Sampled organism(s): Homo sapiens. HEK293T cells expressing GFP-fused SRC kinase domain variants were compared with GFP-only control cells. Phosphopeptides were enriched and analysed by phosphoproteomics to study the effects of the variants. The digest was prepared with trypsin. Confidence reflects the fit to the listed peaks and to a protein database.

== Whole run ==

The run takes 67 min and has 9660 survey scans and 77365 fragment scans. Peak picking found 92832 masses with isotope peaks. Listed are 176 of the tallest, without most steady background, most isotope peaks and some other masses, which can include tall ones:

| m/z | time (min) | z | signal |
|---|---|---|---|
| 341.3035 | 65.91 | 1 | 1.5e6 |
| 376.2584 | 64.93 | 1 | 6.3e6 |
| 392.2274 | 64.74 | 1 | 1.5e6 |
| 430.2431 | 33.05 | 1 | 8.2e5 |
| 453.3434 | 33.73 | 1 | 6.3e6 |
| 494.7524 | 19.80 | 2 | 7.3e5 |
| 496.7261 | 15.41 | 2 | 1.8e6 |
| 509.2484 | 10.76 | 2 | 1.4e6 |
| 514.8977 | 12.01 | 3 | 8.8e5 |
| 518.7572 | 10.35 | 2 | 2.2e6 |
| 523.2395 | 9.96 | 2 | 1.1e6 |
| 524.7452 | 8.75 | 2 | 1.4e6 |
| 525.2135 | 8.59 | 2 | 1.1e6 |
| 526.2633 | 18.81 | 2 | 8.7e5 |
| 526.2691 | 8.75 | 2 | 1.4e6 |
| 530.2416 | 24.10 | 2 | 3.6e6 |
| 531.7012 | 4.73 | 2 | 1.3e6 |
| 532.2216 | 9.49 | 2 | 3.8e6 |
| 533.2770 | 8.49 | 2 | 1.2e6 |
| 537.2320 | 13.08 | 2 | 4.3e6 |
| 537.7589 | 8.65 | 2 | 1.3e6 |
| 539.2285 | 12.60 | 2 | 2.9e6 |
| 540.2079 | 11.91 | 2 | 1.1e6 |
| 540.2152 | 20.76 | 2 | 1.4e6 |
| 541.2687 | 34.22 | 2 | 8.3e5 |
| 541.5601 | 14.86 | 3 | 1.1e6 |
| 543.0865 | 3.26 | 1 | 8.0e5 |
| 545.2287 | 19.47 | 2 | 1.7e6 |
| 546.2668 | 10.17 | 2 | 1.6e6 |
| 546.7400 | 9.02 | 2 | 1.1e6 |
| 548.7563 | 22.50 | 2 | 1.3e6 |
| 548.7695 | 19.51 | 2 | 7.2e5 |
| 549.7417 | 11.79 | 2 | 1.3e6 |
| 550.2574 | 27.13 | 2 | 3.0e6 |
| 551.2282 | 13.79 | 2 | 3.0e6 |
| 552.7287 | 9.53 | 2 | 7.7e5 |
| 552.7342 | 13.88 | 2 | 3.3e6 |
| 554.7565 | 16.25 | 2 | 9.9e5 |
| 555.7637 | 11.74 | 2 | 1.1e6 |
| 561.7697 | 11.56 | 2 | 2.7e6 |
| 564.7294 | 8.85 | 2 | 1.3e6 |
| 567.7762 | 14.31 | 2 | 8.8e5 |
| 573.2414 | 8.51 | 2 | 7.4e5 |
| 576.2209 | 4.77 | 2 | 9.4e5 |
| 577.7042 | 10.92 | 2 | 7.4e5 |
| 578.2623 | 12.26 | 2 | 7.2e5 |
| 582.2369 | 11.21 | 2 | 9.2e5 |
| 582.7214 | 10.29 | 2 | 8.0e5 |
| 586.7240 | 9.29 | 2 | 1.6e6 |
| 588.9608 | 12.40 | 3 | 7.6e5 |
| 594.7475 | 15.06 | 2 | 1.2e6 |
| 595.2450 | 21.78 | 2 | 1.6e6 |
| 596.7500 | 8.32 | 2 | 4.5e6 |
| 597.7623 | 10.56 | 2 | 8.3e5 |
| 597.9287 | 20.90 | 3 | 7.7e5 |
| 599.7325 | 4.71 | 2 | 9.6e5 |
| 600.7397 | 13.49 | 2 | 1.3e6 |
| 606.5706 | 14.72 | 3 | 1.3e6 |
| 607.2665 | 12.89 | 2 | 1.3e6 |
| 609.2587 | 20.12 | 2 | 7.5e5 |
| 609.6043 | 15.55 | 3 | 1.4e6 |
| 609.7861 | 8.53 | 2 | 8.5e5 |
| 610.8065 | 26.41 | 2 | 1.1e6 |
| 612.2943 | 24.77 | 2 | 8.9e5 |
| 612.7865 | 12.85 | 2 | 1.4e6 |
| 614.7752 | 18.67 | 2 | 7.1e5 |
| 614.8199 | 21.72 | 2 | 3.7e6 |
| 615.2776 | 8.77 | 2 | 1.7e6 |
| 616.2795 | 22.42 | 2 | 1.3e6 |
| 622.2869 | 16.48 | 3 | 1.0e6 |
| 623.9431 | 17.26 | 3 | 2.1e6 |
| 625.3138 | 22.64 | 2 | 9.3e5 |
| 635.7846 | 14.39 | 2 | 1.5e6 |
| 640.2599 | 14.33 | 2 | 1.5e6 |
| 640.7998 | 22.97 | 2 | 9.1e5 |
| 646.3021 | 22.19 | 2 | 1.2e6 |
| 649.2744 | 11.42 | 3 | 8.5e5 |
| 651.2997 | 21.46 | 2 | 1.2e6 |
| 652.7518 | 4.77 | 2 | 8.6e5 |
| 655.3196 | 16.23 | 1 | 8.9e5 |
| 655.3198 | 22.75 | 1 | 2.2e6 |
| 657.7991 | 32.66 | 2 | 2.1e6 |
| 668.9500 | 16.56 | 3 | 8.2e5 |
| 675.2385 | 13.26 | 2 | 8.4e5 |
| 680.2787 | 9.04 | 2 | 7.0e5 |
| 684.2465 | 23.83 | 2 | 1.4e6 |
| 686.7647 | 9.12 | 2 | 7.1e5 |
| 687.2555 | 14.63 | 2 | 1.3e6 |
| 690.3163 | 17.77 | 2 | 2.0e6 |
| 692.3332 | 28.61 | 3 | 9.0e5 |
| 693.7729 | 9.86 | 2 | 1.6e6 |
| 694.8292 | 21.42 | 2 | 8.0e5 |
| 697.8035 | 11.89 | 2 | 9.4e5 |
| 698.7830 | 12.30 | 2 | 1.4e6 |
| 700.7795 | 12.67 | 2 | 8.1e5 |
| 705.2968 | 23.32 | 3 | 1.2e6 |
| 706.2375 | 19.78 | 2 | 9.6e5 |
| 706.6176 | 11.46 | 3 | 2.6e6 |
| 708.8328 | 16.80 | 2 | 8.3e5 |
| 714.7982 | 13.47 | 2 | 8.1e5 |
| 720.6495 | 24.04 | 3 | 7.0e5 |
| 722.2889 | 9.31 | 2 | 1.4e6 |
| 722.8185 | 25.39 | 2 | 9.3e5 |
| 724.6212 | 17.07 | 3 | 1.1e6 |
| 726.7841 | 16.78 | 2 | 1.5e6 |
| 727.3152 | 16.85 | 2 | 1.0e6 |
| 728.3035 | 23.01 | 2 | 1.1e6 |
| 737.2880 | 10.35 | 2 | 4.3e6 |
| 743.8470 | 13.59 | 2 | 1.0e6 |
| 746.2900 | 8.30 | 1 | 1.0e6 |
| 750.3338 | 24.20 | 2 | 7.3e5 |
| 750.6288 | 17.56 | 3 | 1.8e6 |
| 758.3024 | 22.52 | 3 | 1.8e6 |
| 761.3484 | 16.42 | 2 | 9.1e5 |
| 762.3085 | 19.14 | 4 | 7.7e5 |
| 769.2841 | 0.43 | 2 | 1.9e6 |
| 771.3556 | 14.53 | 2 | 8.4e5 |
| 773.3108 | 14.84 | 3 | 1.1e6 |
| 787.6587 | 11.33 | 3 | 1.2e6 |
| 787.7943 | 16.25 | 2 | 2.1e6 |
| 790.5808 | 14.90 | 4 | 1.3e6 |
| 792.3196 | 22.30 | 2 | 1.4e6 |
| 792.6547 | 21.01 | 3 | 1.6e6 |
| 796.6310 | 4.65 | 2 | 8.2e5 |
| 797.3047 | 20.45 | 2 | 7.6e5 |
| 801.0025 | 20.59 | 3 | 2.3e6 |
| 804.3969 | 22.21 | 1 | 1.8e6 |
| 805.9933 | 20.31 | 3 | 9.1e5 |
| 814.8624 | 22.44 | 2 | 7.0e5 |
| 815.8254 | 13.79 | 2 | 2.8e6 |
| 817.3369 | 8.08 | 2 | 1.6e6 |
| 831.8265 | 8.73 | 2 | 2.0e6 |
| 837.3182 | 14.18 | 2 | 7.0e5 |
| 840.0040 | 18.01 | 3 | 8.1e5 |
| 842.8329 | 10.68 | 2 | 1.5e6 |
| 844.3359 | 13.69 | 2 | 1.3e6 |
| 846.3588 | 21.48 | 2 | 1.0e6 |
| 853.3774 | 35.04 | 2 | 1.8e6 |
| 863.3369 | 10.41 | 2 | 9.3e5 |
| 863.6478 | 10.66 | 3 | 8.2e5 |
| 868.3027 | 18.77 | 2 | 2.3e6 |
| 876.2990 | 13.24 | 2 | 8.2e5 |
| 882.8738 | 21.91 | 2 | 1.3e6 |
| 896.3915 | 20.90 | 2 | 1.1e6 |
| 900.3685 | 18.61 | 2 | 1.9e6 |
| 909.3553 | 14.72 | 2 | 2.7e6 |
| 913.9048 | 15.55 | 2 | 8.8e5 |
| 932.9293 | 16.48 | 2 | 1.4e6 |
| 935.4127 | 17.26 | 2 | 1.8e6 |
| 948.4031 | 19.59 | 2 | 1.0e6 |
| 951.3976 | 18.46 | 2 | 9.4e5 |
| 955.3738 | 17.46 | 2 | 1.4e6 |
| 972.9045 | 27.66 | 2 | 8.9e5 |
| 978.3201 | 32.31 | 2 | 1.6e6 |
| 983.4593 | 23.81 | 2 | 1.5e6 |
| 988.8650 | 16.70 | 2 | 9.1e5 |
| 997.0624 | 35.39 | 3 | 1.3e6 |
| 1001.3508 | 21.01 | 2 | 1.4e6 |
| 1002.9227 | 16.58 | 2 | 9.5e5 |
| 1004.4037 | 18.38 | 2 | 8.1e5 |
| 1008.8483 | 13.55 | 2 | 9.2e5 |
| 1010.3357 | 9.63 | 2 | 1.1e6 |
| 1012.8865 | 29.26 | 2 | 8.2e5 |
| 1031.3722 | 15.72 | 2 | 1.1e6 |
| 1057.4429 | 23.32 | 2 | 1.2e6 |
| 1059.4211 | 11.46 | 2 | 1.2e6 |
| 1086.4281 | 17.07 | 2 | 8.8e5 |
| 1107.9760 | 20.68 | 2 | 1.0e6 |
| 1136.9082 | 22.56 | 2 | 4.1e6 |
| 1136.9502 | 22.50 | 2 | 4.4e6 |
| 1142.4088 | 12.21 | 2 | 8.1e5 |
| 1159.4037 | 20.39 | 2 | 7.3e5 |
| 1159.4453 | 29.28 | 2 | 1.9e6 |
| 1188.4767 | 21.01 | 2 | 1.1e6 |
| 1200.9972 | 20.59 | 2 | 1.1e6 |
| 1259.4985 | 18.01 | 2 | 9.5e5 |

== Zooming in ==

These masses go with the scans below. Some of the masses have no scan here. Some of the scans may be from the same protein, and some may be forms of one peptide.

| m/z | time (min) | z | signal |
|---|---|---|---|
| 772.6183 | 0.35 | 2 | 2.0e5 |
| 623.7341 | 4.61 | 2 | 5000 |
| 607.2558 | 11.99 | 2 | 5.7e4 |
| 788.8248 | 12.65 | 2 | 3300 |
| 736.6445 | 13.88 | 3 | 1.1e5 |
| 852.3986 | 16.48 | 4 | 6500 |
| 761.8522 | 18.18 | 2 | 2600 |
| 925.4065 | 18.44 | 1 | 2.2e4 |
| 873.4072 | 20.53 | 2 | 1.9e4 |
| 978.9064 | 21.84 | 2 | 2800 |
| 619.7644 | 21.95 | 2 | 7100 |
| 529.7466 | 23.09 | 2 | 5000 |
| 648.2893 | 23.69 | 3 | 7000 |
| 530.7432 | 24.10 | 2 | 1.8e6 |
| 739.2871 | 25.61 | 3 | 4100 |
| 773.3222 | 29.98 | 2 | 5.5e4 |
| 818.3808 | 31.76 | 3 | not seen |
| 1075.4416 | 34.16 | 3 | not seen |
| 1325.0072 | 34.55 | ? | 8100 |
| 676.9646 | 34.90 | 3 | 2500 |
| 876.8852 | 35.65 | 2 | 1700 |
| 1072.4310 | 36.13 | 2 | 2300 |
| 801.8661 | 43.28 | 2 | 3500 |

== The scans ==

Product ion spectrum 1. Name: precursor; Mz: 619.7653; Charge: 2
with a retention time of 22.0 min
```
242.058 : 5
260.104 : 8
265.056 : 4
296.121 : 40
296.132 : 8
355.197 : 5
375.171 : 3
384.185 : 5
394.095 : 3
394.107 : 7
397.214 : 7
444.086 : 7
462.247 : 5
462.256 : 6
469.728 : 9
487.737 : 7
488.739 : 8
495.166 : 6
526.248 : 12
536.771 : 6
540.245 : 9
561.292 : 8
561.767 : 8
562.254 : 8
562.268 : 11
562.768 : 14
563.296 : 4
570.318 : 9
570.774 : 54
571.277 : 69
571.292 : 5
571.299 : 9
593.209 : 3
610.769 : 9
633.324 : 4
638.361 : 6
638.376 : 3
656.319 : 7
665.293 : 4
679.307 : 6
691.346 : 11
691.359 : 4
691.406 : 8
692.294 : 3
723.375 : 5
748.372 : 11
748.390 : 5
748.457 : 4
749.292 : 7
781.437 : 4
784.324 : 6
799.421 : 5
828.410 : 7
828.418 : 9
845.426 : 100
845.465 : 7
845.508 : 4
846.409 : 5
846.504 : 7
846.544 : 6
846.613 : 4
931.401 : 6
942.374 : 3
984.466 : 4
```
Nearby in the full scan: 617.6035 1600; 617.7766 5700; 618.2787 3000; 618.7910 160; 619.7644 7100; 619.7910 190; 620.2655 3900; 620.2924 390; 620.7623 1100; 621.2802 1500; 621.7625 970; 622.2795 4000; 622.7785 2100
Best hit: S[Phospho]PEPGQTWTR
Match confidence: 0.99
Ion assignments: 462.25 y(3); 563.30 y(4); 691.35 y(5); 748.37 y(6); 845.43 y(7); 487.74 y(8)^2; 265.06 b(2); 394.11 b(3); 828.41 y(7)-17; 296.12 b(3)-98; 679.31 b(7)-98; 570.77 parent-98^2; 610.77 parent-18^2; 384.19 int(PGQT); 571.28 parent-98^2 iso1

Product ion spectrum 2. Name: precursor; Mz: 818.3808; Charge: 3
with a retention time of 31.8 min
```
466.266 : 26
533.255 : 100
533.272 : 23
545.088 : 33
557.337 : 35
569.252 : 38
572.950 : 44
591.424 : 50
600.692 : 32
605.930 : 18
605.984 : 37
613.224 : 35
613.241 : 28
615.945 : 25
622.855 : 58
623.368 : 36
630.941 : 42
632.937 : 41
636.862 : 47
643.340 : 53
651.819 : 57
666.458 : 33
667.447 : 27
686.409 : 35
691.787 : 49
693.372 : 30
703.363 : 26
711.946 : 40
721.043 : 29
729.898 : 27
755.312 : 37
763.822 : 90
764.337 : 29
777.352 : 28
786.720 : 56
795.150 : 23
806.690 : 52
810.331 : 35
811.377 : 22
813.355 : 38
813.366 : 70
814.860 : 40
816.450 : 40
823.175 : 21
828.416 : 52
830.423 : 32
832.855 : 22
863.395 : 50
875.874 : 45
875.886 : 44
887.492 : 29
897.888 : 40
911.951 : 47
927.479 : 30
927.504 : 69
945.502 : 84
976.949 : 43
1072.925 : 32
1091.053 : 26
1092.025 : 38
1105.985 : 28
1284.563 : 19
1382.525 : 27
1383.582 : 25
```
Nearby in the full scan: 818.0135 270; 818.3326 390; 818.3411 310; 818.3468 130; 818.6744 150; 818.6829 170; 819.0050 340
Best hit: QKEDVEVVGGS[Phospho]DGEGAIGLSSDPK
Match confidence: 0.90
Ion assignments: 533.26 y(5); 703.36 y(7); 816.45 y(8); 887.49 y(9); 763.82 y(16)^2; 813.36 y(17)^2; 976.95 y(20)^2; 828.42 b(7); 927.48 b(8); 755.31 b(14)^2; 875.89 b(17)^2; 811.38 b(7)-17; 810.33 b(16)-18^2; 911.95 b(19)-98^2

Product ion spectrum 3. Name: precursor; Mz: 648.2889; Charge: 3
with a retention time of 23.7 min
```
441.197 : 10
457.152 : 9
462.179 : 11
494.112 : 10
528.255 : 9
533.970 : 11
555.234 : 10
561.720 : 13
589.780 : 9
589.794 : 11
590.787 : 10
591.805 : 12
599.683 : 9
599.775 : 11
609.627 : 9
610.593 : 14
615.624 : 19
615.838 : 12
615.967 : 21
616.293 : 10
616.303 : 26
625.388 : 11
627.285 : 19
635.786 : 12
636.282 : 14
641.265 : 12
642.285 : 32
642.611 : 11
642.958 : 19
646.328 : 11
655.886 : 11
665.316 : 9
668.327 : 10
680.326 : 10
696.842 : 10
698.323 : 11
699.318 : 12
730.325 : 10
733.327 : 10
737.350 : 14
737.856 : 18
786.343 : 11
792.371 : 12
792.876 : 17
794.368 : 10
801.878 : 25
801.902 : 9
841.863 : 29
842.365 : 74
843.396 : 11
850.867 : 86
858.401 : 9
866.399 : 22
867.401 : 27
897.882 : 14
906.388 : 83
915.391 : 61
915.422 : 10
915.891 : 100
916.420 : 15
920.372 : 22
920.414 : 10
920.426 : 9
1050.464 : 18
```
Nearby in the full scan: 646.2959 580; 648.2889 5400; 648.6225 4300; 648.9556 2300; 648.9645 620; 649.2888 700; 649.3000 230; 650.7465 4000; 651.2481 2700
Best hit: IEENS[Phospho]LKEEESIEGEK
Match confidence: 0.65
Also possible: IEENSLKEEES[Phospho]IEGEK 0.30
Ion assignments under the best match: 920.43 y(8); 786.34 y(13)^2; 850.87 y(14)^2; 915.39 y(15)^2; 610.59 y(15)^3; 641.27 b(10)^2; 680.33 y(12)-98^2; 737.35 y(13)-98^2; 801.88 y(14)-98^2; 841.86 y(14)-18^2; 842.37 y(14)-17^2; 866.40 y(15)-98^2; 906.39 y(15)-18^2; 555.23 b(5)-98; 668.33 b(6)-98; 635.79 b(11)-98^2; 615.62 parent-98^3; 642.29 parent-18^3; 642.61 parent-17^3; 737.86 y(13)-98^2 iso1; 915.89 y(15)^2 iso1

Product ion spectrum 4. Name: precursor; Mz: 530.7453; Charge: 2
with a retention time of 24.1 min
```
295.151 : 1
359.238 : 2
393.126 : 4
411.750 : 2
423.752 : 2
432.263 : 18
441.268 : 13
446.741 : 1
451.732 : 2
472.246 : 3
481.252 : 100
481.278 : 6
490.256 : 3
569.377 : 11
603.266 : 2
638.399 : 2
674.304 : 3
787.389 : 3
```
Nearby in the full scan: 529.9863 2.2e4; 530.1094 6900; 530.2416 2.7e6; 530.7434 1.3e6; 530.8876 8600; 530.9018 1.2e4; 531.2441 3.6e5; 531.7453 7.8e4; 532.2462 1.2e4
Best hit: unassigned

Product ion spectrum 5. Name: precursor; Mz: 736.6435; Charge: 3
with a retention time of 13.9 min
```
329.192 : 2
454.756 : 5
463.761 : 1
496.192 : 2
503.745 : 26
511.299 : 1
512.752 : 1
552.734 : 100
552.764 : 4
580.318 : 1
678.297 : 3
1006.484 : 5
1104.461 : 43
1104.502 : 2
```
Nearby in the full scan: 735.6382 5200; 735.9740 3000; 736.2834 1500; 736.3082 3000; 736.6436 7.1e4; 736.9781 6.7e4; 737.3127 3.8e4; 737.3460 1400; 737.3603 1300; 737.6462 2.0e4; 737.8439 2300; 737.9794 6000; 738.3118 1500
Best hit: not identified

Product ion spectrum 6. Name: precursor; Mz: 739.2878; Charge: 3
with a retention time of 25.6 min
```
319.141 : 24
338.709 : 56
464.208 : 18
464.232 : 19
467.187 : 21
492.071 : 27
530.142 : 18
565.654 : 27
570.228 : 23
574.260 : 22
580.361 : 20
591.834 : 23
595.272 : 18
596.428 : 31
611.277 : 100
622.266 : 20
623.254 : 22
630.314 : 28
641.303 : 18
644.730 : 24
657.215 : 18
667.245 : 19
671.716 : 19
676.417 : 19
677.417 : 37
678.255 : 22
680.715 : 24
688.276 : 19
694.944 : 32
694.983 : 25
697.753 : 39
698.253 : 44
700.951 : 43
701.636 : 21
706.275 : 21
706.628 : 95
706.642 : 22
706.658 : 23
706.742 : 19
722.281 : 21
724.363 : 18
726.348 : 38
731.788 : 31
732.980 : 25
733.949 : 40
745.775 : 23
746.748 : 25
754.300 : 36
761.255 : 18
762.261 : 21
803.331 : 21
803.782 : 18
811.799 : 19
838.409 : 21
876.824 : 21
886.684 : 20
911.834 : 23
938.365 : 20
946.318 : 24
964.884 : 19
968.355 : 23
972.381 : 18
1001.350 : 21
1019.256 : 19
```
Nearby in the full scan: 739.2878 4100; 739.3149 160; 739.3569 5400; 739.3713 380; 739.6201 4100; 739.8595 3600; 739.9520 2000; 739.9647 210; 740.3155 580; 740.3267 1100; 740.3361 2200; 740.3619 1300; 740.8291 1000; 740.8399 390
Best hit: AHEEQDEES[Phospho]QDNLFSSDR
Match confidence: 0.90
Ion assignments: 464.21 y(4); 611.28 y(5); 724.36 y(6); 838.41 y(7); 467.19 b(4); 968.36 b(8); 746.75 b(12)^2; 876.82 b(14)^2; 680.72 b(11)-18^2; 697.75 b(12)-98^2; 754.30 b(13)-98^2; 911.83 b(15)-17^2; 972.38 b(17)-98^2; 706.63 parent-98^3; 698.25 b(12)-98^2 iso1

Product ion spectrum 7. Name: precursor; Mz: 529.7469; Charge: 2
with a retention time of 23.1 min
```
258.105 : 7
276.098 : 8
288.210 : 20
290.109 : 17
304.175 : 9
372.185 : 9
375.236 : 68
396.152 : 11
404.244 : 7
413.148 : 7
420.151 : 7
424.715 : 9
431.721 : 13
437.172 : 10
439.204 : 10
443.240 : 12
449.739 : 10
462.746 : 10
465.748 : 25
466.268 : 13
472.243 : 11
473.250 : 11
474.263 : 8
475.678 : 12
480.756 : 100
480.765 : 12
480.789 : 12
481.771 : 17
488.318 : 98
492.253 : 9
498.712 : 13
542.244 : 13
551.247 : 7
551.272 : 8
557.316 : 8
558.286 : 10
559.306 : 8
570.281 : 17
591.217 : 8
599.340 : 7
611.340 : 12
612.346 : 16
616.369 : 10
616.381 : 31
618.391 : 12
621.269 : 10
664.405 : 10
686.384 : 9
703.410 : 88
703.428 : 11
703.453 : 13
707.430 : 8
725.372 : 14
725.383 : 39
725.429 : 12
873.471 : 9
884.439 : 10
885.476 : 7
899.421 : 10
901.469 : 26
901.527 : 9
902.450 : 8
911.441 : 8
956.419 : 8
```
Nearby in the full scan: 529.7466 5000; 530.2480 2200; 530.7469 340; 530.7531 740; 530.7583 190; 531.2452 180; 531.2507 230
Best hit: S[Phospho]STSQISLR
Match confidence: 0.50
Also possible: SS[Phospho]TSQISLR 0.40; SST[Phospho]SQISLR 0.05
Ion assignments under the best match: 375.24 y(3); 488.32 y(4); 616.38 y(5); 703.41 y(6); 599.34 y(5)-17; 686.38 y(6)-17; 873.47 y(8)-18; 258.11 b(3)-98; 480.76 parent-98^2

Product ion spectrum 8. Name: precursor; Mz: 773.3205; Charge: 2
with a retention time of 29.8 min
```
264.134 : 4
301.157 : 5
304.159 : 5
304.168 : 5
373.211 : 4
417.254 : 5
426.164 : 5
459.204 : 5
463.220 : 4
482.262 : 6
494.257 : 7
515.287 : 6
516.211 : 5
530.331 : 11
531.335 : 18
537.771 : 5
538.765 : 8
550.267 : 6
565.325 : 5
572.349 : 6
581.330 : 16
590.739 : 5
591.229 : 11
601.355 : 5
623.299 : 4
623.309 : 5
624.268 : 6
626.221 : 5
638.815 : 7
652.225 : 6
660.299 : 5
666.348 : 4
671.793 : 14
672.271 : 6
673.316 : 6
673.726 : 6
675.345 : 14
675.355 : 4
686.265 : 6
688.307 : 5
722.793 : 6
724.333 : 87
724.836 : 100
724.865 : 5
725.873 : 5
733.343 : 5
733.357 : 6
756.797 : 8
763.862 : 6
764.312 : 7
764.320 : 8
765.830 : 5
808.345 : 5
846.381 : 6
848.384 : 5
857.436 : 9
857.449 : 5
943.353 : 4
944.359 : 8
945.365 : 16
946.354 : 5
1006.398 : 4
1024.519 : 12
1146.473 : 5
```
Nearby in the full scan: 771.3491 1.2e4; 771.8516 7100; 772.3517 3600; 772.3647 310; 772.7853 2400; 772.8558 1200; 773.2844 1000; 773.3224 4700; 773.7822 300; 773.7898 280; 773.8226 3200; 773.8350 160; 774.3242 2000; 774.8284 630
Best hit: TRS[Phospho]PS[Phospho]PDDILER
Match confidence: 0.70
Also possible: T[Phospho]RSPS[Phospho]PDDILER 0.20; T[Phospho]RS[Phospho]PSPDDILER 0.05
Ion assignments under the best match: 304.16 y(2); 530.33 y(4); 857.44 y(7); 722.79 y(11)^2; 686.27 b(11)^2; 591.23 b(5)-98; 516.21 b(9)-98^2; 724.33 parent-98^2; 764.31 parent-18^2; 724.84 parent-98^2 iso1

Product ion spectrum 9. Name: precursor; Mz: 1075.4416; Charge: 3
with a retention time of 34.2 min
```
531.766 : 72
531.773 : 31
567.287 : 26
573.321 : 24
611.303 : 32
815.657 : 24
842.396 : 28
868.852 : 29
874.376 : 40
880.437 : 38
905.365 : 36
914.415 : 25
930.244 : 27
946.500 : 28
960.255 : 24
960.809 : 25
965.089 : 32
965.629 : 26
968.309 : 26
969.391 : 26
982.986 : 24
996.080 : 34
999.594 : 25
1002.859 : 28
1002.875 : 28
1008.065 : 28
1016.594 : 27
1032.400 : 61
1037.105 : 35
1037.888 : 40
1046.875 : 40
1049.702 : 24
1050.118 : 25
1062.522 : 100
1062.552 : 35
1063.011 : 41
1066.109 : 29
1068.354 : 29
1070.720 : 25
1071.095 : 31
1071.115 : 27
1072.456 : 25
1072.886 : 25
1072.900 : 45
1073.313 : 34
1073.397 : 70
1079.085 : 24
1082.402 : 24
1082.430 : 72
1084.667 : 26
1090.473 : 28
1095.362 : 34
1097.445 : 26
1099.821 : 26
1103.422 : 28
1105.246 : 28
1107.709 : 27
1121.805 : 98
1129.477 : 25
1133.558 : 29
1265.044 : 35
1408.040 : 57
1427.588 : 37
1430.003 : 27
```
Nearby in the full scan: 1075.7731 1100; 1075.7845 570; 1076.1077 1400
Best hit: EEGAY[Phospho]ETGSGGAEEEAEDLSAPSAAYTAEPR
Match confidence: 0.35
Ion assignments: 1062.52 y(10); 531.77 y(10)^2; 1133.56 y(11); 567.29 y(11)^2

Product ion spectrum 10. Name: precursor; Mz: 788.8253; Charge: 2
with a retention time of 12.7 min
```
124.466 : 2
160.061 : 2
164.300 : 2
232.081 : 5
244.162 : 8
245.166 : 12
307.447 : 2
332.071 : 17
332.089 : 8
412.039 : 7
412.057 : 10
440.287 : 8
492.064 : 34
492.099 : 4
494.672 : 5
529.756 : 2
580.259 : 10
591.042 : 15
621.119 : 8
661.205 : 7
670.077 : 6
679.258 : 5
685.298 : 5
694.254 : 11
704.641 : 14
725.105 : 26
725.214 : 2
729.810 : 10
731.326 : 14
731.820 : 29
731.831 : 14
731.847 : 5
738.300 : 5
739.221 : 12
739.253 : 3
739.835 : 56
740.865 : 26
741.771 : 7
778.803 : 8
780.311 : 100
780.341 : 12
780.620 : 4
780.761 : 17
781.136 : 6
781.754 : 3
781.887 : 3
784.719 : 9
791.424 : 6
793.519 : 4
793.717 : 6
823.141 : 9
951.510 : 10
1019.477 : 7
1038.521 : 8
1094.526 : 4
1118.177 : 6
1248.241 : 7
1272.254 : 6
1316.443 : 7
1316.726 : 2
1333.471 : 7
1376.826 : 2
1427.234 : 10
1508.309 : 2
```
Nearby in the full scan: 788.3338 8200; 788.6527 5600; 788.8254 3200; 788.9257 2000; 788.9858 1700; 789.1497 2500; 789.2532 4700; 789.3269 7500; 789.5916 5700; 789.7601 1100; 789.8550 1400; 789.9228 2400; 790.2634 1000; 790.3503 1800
Best hit: QQS[Phospho]SSSRES[Phospho]PVPK
Match confidence: 0.25
Also possible: QQSS[Phospho]SSRES[Phospho]PVPK 0.15; QQSSS[Phospho]SRES[Phospho]PVPK 0.05
Ion assignments under the best match: 244.16 y(2); 440.29 y(4); 1333.47 b(11); 1316.44 b(11)-17; 739.84 parent-98^2; 780.31 parent-17^2

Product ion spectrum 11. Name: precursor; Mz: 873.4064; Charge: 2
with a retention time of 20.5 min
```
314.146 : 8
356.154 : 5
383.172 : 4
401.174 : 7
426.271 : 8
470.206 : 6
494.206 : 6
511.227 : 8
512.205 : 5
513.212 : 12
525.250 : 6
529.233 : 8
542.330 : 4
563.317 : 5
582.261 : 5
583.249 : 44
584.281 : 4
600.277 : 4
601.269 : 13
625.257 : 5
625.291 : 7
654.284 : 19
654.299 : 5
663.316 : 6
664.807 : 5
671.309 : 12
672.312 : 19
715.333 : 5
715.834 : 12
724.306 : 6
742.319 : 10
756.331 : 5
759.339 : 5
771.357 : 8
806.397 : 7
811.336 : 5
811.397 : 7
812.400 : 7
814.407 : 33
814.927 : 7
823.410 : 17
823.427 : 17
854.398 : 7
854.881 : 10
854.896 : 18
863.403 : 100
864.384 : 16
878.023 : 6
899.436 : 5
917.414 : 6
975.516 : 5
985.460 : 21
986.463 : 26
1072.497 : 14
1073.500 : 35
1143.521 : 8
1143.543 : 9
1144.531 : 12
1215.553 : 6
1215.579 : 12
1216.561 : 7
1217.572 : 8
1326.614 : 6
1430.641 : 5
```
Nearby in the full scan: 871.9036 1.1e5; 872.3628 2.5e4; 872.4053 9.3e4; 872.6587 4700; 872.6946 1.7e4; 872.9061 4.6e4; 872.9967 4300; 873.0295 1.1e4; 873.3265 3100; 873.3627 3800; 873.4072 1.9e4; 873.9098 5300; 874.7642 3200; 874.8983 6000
Best hit: EERQESRASDWHSK isolated at M+1
Match confidence: 0.40
Ion assignments: 672.31 y(5); 759.34 b(6); 986.46 b(8); 1073.50 b(9); 756.33 b(12)^2; 654.30 y(5)-18; 742.32 y(6)-17; 525.25 b(4)-18; 654.28 b(5)-18; 864.38 parent-17^2

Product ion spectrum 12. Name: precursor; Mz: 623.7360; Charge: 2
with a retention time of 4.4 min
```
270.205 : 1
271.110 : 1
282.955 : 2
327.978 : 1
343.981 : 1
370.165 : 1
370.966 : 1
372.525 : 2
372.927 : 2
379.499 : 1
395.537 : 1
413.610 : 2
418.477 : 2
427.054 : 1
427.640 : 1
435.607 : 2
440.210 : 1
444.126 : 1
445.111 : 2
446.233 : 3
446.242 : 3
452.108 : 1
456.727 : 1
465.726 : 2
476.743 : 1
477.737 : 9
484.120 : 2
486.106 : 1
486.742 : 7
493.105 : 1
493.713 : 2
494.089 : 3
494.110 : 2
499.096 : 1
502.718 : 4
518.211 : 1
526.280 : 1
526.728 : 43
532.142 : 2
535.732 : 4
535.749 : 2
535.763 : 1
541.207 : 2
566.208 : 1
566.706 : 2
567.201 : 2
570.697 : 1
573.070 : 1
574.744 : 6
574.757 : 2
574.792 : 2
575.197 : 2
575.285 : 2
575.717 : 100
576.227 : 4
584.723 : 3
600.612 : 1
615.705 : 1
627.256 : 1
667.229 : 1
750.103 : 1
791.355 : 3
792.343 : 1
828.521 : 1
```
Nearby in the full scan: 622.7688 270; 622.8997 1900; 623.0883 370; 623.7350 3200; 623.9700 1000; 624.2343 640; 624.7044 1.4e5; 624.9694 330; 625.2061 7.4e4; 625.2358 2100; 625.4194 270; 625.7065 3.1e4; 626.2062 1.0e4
Best hit: SGSGS[Phospho]ESEPSSR
Match confidence: 0.50
Also possible: SGS[Phospho]GSESEPSSR 0.25; SGSGSES[Phospho]EPSSR 0.10
Ion assignments under the best match: 446.23 y(4); 575.29 y(5); 791.36 y(7); 502.72 y(10)-98^2; 574.74 parent-98^2

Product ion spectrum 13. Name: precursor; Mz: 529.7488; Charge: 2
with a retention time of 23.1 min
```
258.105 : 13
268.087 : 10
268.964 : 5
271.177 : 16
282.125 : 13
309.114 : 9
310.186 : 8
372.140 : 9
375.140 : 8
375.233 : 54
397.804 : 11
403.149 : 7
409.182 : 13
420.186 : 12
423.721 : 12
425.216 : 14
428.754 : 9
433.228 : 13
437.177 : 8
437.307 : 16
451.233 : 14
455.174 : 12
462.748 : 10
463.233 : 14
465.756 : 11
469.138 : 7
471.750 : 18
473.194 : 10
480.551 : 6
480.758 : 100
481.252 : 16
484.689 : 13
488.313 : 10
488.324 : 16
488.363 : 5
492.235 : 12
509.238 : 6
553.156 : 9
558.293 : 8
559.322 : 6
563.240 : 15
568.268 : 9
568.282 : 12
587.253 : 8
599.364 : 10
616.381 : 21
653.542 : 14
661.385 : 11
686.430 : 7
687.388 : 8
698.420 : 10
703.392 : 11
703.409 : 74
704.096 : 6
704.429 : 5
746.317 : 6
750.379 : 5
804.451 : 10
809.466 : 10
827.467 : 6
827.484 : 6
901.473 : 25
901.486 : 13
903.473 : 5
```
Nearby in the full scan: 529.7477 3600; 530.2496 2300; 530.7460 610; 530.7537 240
Best hit: S[Phospho]STSQISLR
Match confidence: 0.55
Also possible: SS[Phospho]TSQISLR 0.40
Ion assignments under the best match: 375.23 y(3); 488.32 y(4); 616.38 y(5); 703.41 y(6); 804.45 y(7); 271.18 y(2)-17; 258.11 b(3)-98; 473.19 b(5)-98; 553.16 b(5)-18; 480.76 parent-98^2

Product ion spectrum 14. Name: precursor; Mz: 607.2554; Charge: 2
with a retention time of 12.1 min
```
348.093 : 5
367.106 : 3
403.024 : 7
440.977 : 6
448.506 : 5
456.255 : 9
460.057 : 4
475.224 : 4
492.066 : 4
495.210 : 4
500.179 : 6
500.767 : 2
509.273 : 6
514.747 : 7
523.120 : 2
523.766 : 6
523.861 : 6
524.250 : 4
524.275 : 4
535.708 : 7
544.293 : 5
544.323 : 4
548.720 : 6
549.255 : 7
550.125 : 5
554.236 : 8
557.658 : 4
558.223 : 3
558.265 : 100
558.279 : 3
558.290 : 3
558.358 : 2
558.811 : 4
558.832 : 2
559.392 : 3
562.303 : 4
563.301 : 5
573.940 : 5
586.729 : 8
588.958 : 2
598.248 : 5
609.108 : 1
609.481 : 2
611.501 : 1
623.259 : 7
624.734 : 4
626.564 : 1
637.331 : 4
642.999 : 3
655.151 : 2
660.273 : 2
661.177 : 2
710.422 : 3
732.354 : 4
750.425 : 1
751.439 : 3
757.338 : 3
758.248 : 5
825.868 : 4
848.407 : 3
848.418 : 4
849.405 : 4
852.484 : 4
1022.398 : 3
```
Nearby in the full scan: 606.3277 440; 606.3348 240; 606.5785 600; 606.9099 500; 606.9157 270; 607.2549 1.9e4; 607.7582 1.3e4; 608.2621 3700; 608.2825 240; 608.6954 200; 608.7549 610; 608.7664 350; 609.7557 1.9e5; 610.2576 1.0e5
Best hit: S[Phospho]PTPKS[Phospho]PPSR
Match confidence: 0.80
Also possible: SPT[Phospho]PKS[Phospho]PPSR 0.15
Ion assignments under the best match: 456.26 y(4); 623.26 y(5); 848.41 y(7); 475.22 y(8)^2; 758.25 b(6); 750.43 y(7)-98; 514.75 y(9)-18^2; 348.09 b(3)-18; 660.27 b(6)-98; 757.34 b(7)-98; 558.27 parent-98^2; 598.25 parent-18^2

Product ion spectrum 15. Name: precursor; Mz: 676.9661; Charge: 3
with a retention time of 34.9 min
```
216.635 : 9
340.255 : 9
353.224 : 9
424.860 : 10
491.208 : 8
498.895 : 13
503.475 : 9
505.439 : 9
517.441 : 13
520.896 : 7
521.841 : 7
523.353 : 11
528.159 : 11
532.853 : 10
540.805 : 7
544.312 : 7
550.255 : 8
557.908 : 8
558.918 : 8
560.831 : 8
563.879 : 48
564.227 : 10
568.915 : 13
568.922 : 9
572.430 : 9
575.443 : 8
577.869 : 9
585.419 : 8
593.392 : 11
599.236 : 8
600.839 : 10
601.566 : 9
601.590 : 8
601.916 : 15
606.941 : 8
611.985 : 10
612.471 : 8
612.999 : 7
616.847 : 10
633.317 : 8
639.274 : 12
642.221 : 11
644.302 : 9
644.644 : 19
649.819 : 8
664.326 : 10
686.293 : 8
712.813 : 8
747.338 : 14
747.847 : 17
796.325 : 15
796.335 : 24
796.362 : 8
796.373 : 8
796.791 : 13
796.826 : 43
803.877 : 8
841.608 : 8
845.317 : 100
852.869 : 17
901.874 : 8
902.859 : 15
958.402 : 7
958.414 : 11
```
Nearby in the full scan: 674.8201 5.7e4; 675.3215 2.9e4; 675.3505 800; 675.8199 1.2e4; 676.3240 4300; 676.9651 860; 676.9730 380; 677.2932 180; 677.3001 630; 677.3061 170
Best hit: ILIPS[Phospho]DIESS[Phospho]KS[Phospho]STRR
Match confidence: 0.15
Also possible: ILIPS[Phospho]DIESS[Phospho]KSS[Phospho]TRR 0.15; ILIPS[Phospho]DIESSKS[Phospho]S[Phospho]TRR 0.10; ILIPS[Phospho]DIES[Phospho]SKS[Phospho]STRR 0.10
Ion assignments under the best match: 216.64 y(3)^2; 686.29 y(5); 491.21 y(7)^2; 599.24 y(9)^2; 796.79 y(12)^2; 845.32 y(13)^2; 563.88 y(13)^3; 901.87 y(14)^2; 958.40 y(15)^2; 639.27 y(15)^3; 340.26 b(3); 796.37 y(6)-18; 550.26 y(9)-98^2; 796.33 y(13)-98^2; 852.87 y(14)-98^2; 644.30 parent-98^3

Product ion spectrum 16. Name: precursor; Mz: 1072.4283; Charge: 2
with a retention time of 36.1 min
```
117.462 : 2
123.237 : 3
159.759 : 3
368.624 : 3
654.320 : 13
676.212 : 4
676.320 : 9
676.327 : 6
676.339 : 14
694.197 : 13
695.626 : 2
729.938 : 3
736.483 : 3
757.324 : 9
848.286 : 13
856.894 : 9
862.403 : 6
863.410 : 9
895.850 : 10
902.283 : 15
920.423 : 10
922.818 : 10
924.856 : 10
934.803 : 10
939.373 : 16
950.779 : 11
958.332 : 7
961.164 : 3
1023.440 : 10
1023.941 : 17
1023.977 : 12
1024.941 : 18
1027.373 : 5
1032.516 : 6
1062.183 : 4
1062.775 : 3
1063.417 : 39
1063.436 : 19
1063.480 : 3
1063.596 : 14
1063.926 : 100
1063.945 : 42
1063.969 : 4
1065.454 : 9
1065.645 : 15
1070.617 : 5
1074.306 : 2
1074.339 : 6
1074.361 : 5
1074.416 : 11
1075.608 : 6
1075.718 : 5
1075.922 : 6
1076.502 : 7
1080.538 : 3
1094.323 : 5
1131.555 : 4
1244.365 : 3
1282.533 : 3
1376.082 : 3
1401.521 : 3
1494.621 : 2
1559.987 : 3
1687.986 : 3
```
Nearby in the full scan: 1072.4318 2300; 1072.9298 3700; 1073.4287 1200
Best hit: EHSPY[Phospho]GPS[Phospho]PLGWPSSETR
Match confidence: 0.60
Also possible: EHS[Phospho]PYGPS[Phospho]PLGWPSSETR 0.15; EHS[Phospho]PY[Phospho]GPSPLGWPSSETR 0.15
Ion assignments under the best match: 676.33 y(6); 862.40 y(7); 1032.52 y(9); 895.85 y(15)^2; 939.37 y(16)^2; 848.29 b(7); 676.21 b(5)-18; 1094.32 b(9)-18; 1023.44 parent-98^2; 1063.42 parent-18^2; 1063.93 parent-17^2; 1023.94 parent-98^2 iso1

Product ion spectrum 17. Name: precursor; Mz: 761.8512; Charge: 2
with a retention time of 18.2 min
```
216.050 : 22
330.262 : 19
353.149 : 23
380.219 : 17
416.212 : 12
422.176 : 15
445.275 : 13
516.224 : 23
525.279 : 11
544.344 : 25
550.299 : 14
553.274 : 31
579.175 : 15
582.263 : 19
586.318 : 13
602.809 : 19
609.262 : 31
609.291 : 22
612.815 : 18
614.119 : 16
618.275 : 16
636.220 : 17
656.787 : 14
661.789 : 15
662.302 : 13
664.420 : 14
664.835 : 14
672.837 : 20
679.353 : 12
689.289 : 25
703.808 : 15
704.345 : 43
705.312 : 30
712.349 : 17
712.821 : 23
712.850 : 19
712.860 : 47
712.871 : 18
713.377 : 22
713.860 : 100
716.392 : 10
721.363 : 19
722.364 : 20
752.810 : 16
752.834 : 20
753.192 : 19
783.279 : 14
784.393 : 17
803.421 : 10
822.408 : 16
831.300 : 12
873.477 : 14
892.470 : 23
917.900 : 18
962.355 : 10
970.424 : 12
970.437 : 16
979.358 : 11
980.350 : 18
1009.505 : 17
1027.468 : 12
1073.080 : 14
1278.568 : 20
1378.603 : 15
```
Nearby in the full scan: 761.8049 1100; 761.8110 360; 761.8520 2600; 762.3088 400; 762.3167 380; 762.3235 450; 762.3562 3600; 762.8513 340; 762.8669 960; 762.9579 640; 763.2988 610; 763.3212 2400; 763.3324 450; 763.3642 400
Best hit: LSSQHS[Phospho]SGDVGLGAK
Match confidence: 0.98
Ion assignments: 445.28 y(5); 544.34 y(6); 716.39 y(8); 803.42 y(9); 970.42 y(10); 618.28 y(12)^2; 661.79 y(13)^2; 705.31 y(14)^2; 416.21 b(4); 553.27 b(5); 979.36 b(9); 1009.51 y(11)-98; 609.26 y(12)-18^2; 525.28 a(5); 712.86 parent-98^2; 752.83 parent-18^2

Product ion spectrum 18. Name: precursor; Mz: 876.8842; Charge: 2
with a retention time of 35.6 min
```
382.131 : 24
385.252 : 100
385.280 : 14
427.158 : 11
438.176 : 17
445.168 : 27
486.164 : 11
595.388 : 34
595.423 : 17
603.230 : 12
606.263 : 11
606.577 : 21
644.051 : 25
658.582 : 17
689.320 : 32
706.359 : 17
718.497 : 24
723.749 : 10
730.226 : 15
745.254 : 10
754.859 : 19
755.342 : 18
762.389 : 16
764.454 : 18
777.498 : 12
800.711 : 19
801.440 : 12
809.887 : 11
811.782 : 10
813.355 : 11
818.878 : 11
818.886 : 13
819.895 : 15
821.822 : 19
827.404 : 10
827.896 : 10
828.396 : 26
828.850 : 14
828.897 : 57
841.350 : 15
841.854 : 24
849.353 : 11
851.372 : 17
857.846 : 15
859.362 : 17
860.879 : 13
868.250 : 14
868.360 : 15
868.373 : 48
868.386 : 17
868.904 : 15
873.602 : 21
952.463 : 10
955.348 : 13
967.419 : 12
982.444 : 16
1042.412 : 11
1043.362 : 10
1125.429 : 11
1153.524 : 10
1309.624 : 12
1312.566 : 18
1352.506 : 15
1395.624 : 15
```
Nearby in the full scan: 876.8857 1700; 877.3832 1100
Best hit: ENNSGTC[Carbamidomethyl]LDS[Phospho]PLPLR
Match confidence: 0.99
Ion assignments: 385.25 y(3); 595.39 y(5); 762.39 y(6); 1395.62 y(12); 755.34 y(13)^2; 445.17 b(4); 603.23 b(6); 689.32 y(12)-18^2; 706.36 y(13)-98^2; 427.16 b(4)-18; 745.25 b(7)-18; 827.90 parent-98^2; 868.37 parent-17^2

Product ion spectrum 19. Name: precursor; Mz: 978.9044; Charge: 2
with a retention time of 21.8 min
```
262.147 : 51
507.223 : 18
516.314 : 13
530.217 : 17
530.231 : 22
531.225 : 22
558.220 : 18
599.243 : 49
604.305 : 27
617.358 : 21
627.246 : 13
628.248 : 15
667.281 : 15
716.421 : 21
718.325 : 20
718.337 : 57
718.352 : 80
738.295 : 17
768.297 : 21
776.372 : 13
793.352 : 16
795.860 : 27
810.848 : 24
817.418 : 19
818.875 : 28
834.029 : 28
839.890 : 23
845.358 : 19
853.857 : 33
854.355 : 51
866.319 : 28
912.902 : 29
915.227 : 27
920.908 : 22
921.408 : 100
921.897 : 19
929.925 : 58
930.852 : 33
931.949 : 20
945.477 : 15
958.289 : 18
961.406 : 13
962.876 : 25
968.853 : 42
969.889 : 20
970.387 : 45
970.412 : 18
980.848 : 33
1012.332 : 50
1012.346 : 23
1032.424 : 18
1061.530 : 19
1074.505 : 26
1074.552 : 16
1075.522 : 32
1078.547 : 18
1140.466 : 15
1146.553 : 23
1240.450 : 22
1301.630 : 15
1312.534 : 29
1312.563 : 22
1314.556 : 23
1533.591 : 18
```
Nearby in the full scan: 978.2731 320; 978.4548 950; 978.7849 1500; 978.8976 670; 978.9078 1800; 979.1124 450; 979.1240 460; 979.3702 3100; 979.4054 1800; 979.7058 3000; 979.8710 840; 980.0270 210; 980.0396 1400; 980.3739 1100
Best hit: YSSGYSS[Phospho]AEQVNQDVSR
Match confidence: 0.65
Also possible: YSSGYS[Phospho]SAEQVNQDVSR 0.35
Ion assignments under the best match: 604.31 y(5); 718.35 y(6); 817.42 y(7); 945.48 y(8); 1312.56 y(11); 853.86 y(15)^2; 558.22 b(5); 1012.33 b(9); 627.25 b(6)-18; 970.39 parent-17^2; 854.36 y(15)^2 iso1

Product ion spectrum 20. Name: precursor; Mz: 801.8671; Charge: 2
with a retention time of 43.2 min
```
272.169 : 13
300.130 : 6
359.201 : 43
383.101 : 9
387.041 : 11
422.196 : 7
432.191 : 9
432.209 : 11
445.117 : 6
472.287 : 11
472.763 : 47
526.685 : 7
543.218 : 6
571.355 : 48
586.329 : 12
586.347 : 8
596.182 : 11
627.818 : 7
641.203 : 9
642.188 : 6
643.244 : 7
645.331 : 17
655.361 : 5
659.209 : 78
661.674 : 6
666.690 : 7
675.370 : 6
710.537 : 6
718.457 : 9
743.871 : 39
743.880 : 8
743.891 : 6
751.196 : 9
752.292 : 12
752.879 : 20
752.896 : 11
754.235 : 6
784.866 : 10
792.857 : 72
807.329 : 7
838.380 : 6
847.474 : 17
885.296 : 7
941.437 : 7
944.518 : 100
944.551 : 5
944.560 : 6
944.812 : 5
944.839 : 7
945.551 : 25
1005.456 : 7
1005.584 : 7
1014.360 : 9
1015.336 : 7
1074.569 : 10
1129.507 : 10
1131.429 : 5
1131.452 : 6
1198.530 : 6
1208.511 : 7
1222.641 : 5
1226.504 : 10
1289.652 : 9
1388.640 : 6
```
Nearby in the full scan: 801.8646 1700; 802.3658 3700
Best hit: QSS[Phospho]FEPEFVISPR
Match confidence: 0.95
Also possible: QS[Phospho]SFEPEFVISPR 0.05
Ion assignments under the best match: 272.17 y(2); 359.20 y(3); 472.29 y(4); 571.36 y(5); 847.47 y(7); 944.52 y(8); 472.76 y(8)^2; 383.10 b(3); 659.21 b(5); 885.30 b(7); 1131.43 b(9); 1289.65 y(11)-98; 645.33 y(11)-98^2; 432.19 b(4)-98; 641.20 b(5)-18; 642.19 b(5)-17; 1014.36 b(8)-18; 1015.34 b(8)-17; 1226.50 b(10)-18; 752.88 parent-98^2; 792.86 parent-18^2

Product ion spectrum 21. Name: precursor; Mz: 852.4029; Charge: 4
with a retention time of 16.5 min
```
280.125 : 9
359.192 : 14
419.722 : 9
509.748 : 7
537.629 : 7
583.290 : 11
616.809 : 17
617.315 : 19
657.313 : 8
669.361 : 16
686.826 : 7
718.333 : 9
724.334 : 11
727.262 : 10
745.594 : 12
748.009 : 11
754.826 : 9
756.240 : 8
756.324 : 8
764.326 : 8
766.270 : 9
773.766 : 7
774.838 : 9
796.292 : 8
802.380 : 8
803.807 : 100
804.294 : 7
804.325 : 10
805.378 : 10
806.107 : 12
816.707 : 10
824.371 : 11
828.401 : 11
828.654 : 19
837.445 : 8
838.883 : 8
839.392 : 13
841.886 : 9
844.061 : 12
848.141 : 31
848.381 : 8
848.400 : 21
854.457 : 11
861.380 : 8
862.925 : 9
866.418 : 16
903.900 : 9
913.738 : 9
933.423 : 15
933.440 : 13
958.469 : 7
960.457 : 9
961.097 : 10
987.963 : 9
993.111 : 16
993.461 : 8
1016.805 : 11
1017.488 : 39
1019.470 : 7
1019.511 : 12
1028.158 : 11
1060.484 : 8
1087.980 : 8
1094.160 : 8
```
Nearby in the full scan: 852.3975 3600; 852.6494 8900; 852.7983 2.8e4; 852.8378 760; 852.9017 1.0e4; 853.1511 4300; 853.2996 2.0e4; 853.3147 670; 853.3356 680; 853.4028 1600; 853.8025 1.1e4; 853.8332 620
Best hit: KTEAPAAPAAQETKSDGAPAS[Phospho]DSKPGSSEAAPSSK
Match confidence: 0.65
Also possible: KTEAPAAPAAQETKS[Phospho]DGAPASDSKPGSSEAAPSSK 0.10; KTEAPAAPAAQET[Phospho]KSDGAPASDSKPGSSEAAPSSK 0.05
Ion assignments under the best match: 1017.49 y(11); 616.81 y(13)^2; 748.01 y(23)^3; 993.11 y(31)^3; 1016.81 y(32)^3; 359.19 b(3); 669.36 b(7); 837.45 b(9); 583.29 b(12)^2; 862.93 b(18)^2; 1087.98 b(22)^2; 828.40 y(18)-98^2; 1019.51 b(11)-17; 848.14 parent-17^4; 617.32 y(13)^2 iso1; 848.40 parent-17^4 iso1

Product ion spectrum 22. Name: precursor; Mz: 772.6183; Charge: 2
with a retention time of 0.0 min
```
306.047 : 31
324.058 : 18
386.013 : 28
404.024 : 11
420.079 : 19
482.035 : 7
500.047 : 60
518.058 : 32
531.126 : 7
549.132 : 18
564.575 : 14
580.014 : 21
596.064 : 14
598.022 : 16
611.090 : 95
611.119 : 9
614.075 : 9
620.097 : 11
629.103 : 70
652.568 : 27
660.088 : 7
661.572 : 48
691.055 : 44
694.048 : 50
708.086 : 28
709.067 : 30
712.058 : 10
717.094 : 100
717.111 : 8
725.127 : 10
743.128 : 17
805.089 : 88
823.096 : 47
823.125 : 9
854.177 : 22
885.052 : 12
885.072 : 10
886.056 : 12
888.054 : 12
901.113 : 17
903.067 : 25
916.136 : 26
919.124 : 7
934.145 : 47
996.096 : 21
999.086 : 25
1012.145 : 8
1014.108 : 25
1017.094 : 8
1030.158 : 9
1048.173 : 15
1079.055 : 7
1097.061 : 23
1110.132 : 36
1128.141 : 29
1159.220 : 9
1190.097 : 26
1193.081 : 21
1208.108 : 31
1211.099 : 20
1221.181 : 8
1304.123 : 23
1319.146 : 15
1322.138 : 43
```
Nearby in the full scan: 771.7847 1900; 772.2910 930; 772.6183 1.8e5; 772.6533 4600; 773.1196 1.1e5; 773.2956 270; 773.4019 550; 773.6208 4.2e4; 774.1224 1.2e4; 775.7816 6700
Best hit: unknown

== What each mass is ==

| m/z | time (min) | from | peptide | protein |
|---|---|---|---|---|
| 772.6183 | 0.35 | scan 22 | no label | - |
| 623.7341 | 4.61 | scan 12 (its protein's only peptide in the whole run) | SGSGS[Phospho]ESEPSSR (site uncertain) | DVL2 (rests on one peptide) |
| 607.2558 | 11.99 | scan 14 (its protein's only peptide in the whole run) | S[Phospho]PTPKS[Phospho]PPSR (site uncertain) | PARVA (rests on one peptide) |
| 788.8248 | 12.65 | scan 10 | QQS[Phospho]SSSRES[Phospho]PVPK (only a guess) | RASAL2, if the peptide is right |
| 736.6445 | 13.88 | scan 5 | no label | - |
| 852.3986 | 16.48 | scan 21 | KTEAPAAPAAQETKSDGAPAS[Phospho]DSKPGSSEAAPSSK (site uncertain) | BASP1 |
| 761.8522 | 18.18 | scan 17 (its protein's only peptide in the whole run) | LSSQHS[Phospho]SGDVGLGAK | GRAMD1C (rests on one peptide) |
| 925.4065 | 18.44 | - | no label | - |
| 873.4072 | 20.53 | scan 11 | EERQESRASDWHSK isolated at M+1 (only a guess) | UIMC1, if the peptide is right |
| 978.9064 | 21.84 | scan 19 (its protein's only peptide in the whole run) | YSSGYSS[Phospho]AEQVNQDVSR (site uncertain) | FAM219B (rests on one peptide) |
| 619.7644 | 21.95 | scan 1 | S[Phospho]PEPGQTWTR | AHNAK |
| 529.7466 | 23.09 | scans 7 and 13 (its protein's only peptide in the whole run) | S[Phospho]STSQISLR (site uncertain) | PCNX1 (rests on one peptide) |
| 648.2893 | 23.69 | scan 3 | IEENS[Phospho]LKEEESIEGEK (site uncertain) | CHD4 |
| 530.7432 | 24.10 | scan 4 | no label | - |
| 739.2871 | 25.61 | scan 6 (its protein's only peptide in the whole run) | AHEEQDEES[Phospho]QDNLFSSDR | KIF14 (rests on one peptide) |
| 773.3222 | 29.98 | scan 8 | TRS[Phospho]PS[Phospho]PDDILER (site uncertain) | PRP4K |
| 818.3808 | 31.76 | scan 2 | QKEDVEVVGGS[Phospho]DGEGAIGLSSDPK | CDC26 |
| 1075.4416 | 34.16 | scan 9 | EEGAY[Phospho]ETGSGGAEEEAEDLSAPSAAYTAEPR (only a guess) | HIC2, if the peptide is right |
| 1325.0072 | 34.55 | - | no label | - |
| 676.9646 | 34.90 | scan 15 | ILIPS[Phospho]DIESS[Phospho]KS[Phospho]STRR (only a guess) | NKTR, if the peptide is right |
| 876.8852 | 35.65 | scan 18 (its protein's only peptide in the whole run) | ENNSGTC[Carbamidomethyl]LDS[Phospho]PLPLR | GEN1 (rests on one peptide) |
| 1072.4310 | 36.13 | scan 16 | EHSPY[Phospho]GPS[Phospho]PLGWPSSETR (site uncertain) | MIA2 |
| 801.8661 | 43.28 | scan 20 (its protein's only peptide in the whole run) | QSS[Phospho]FEPEFVISPR (site uncertain) | RMI1 (rests on one peptide) |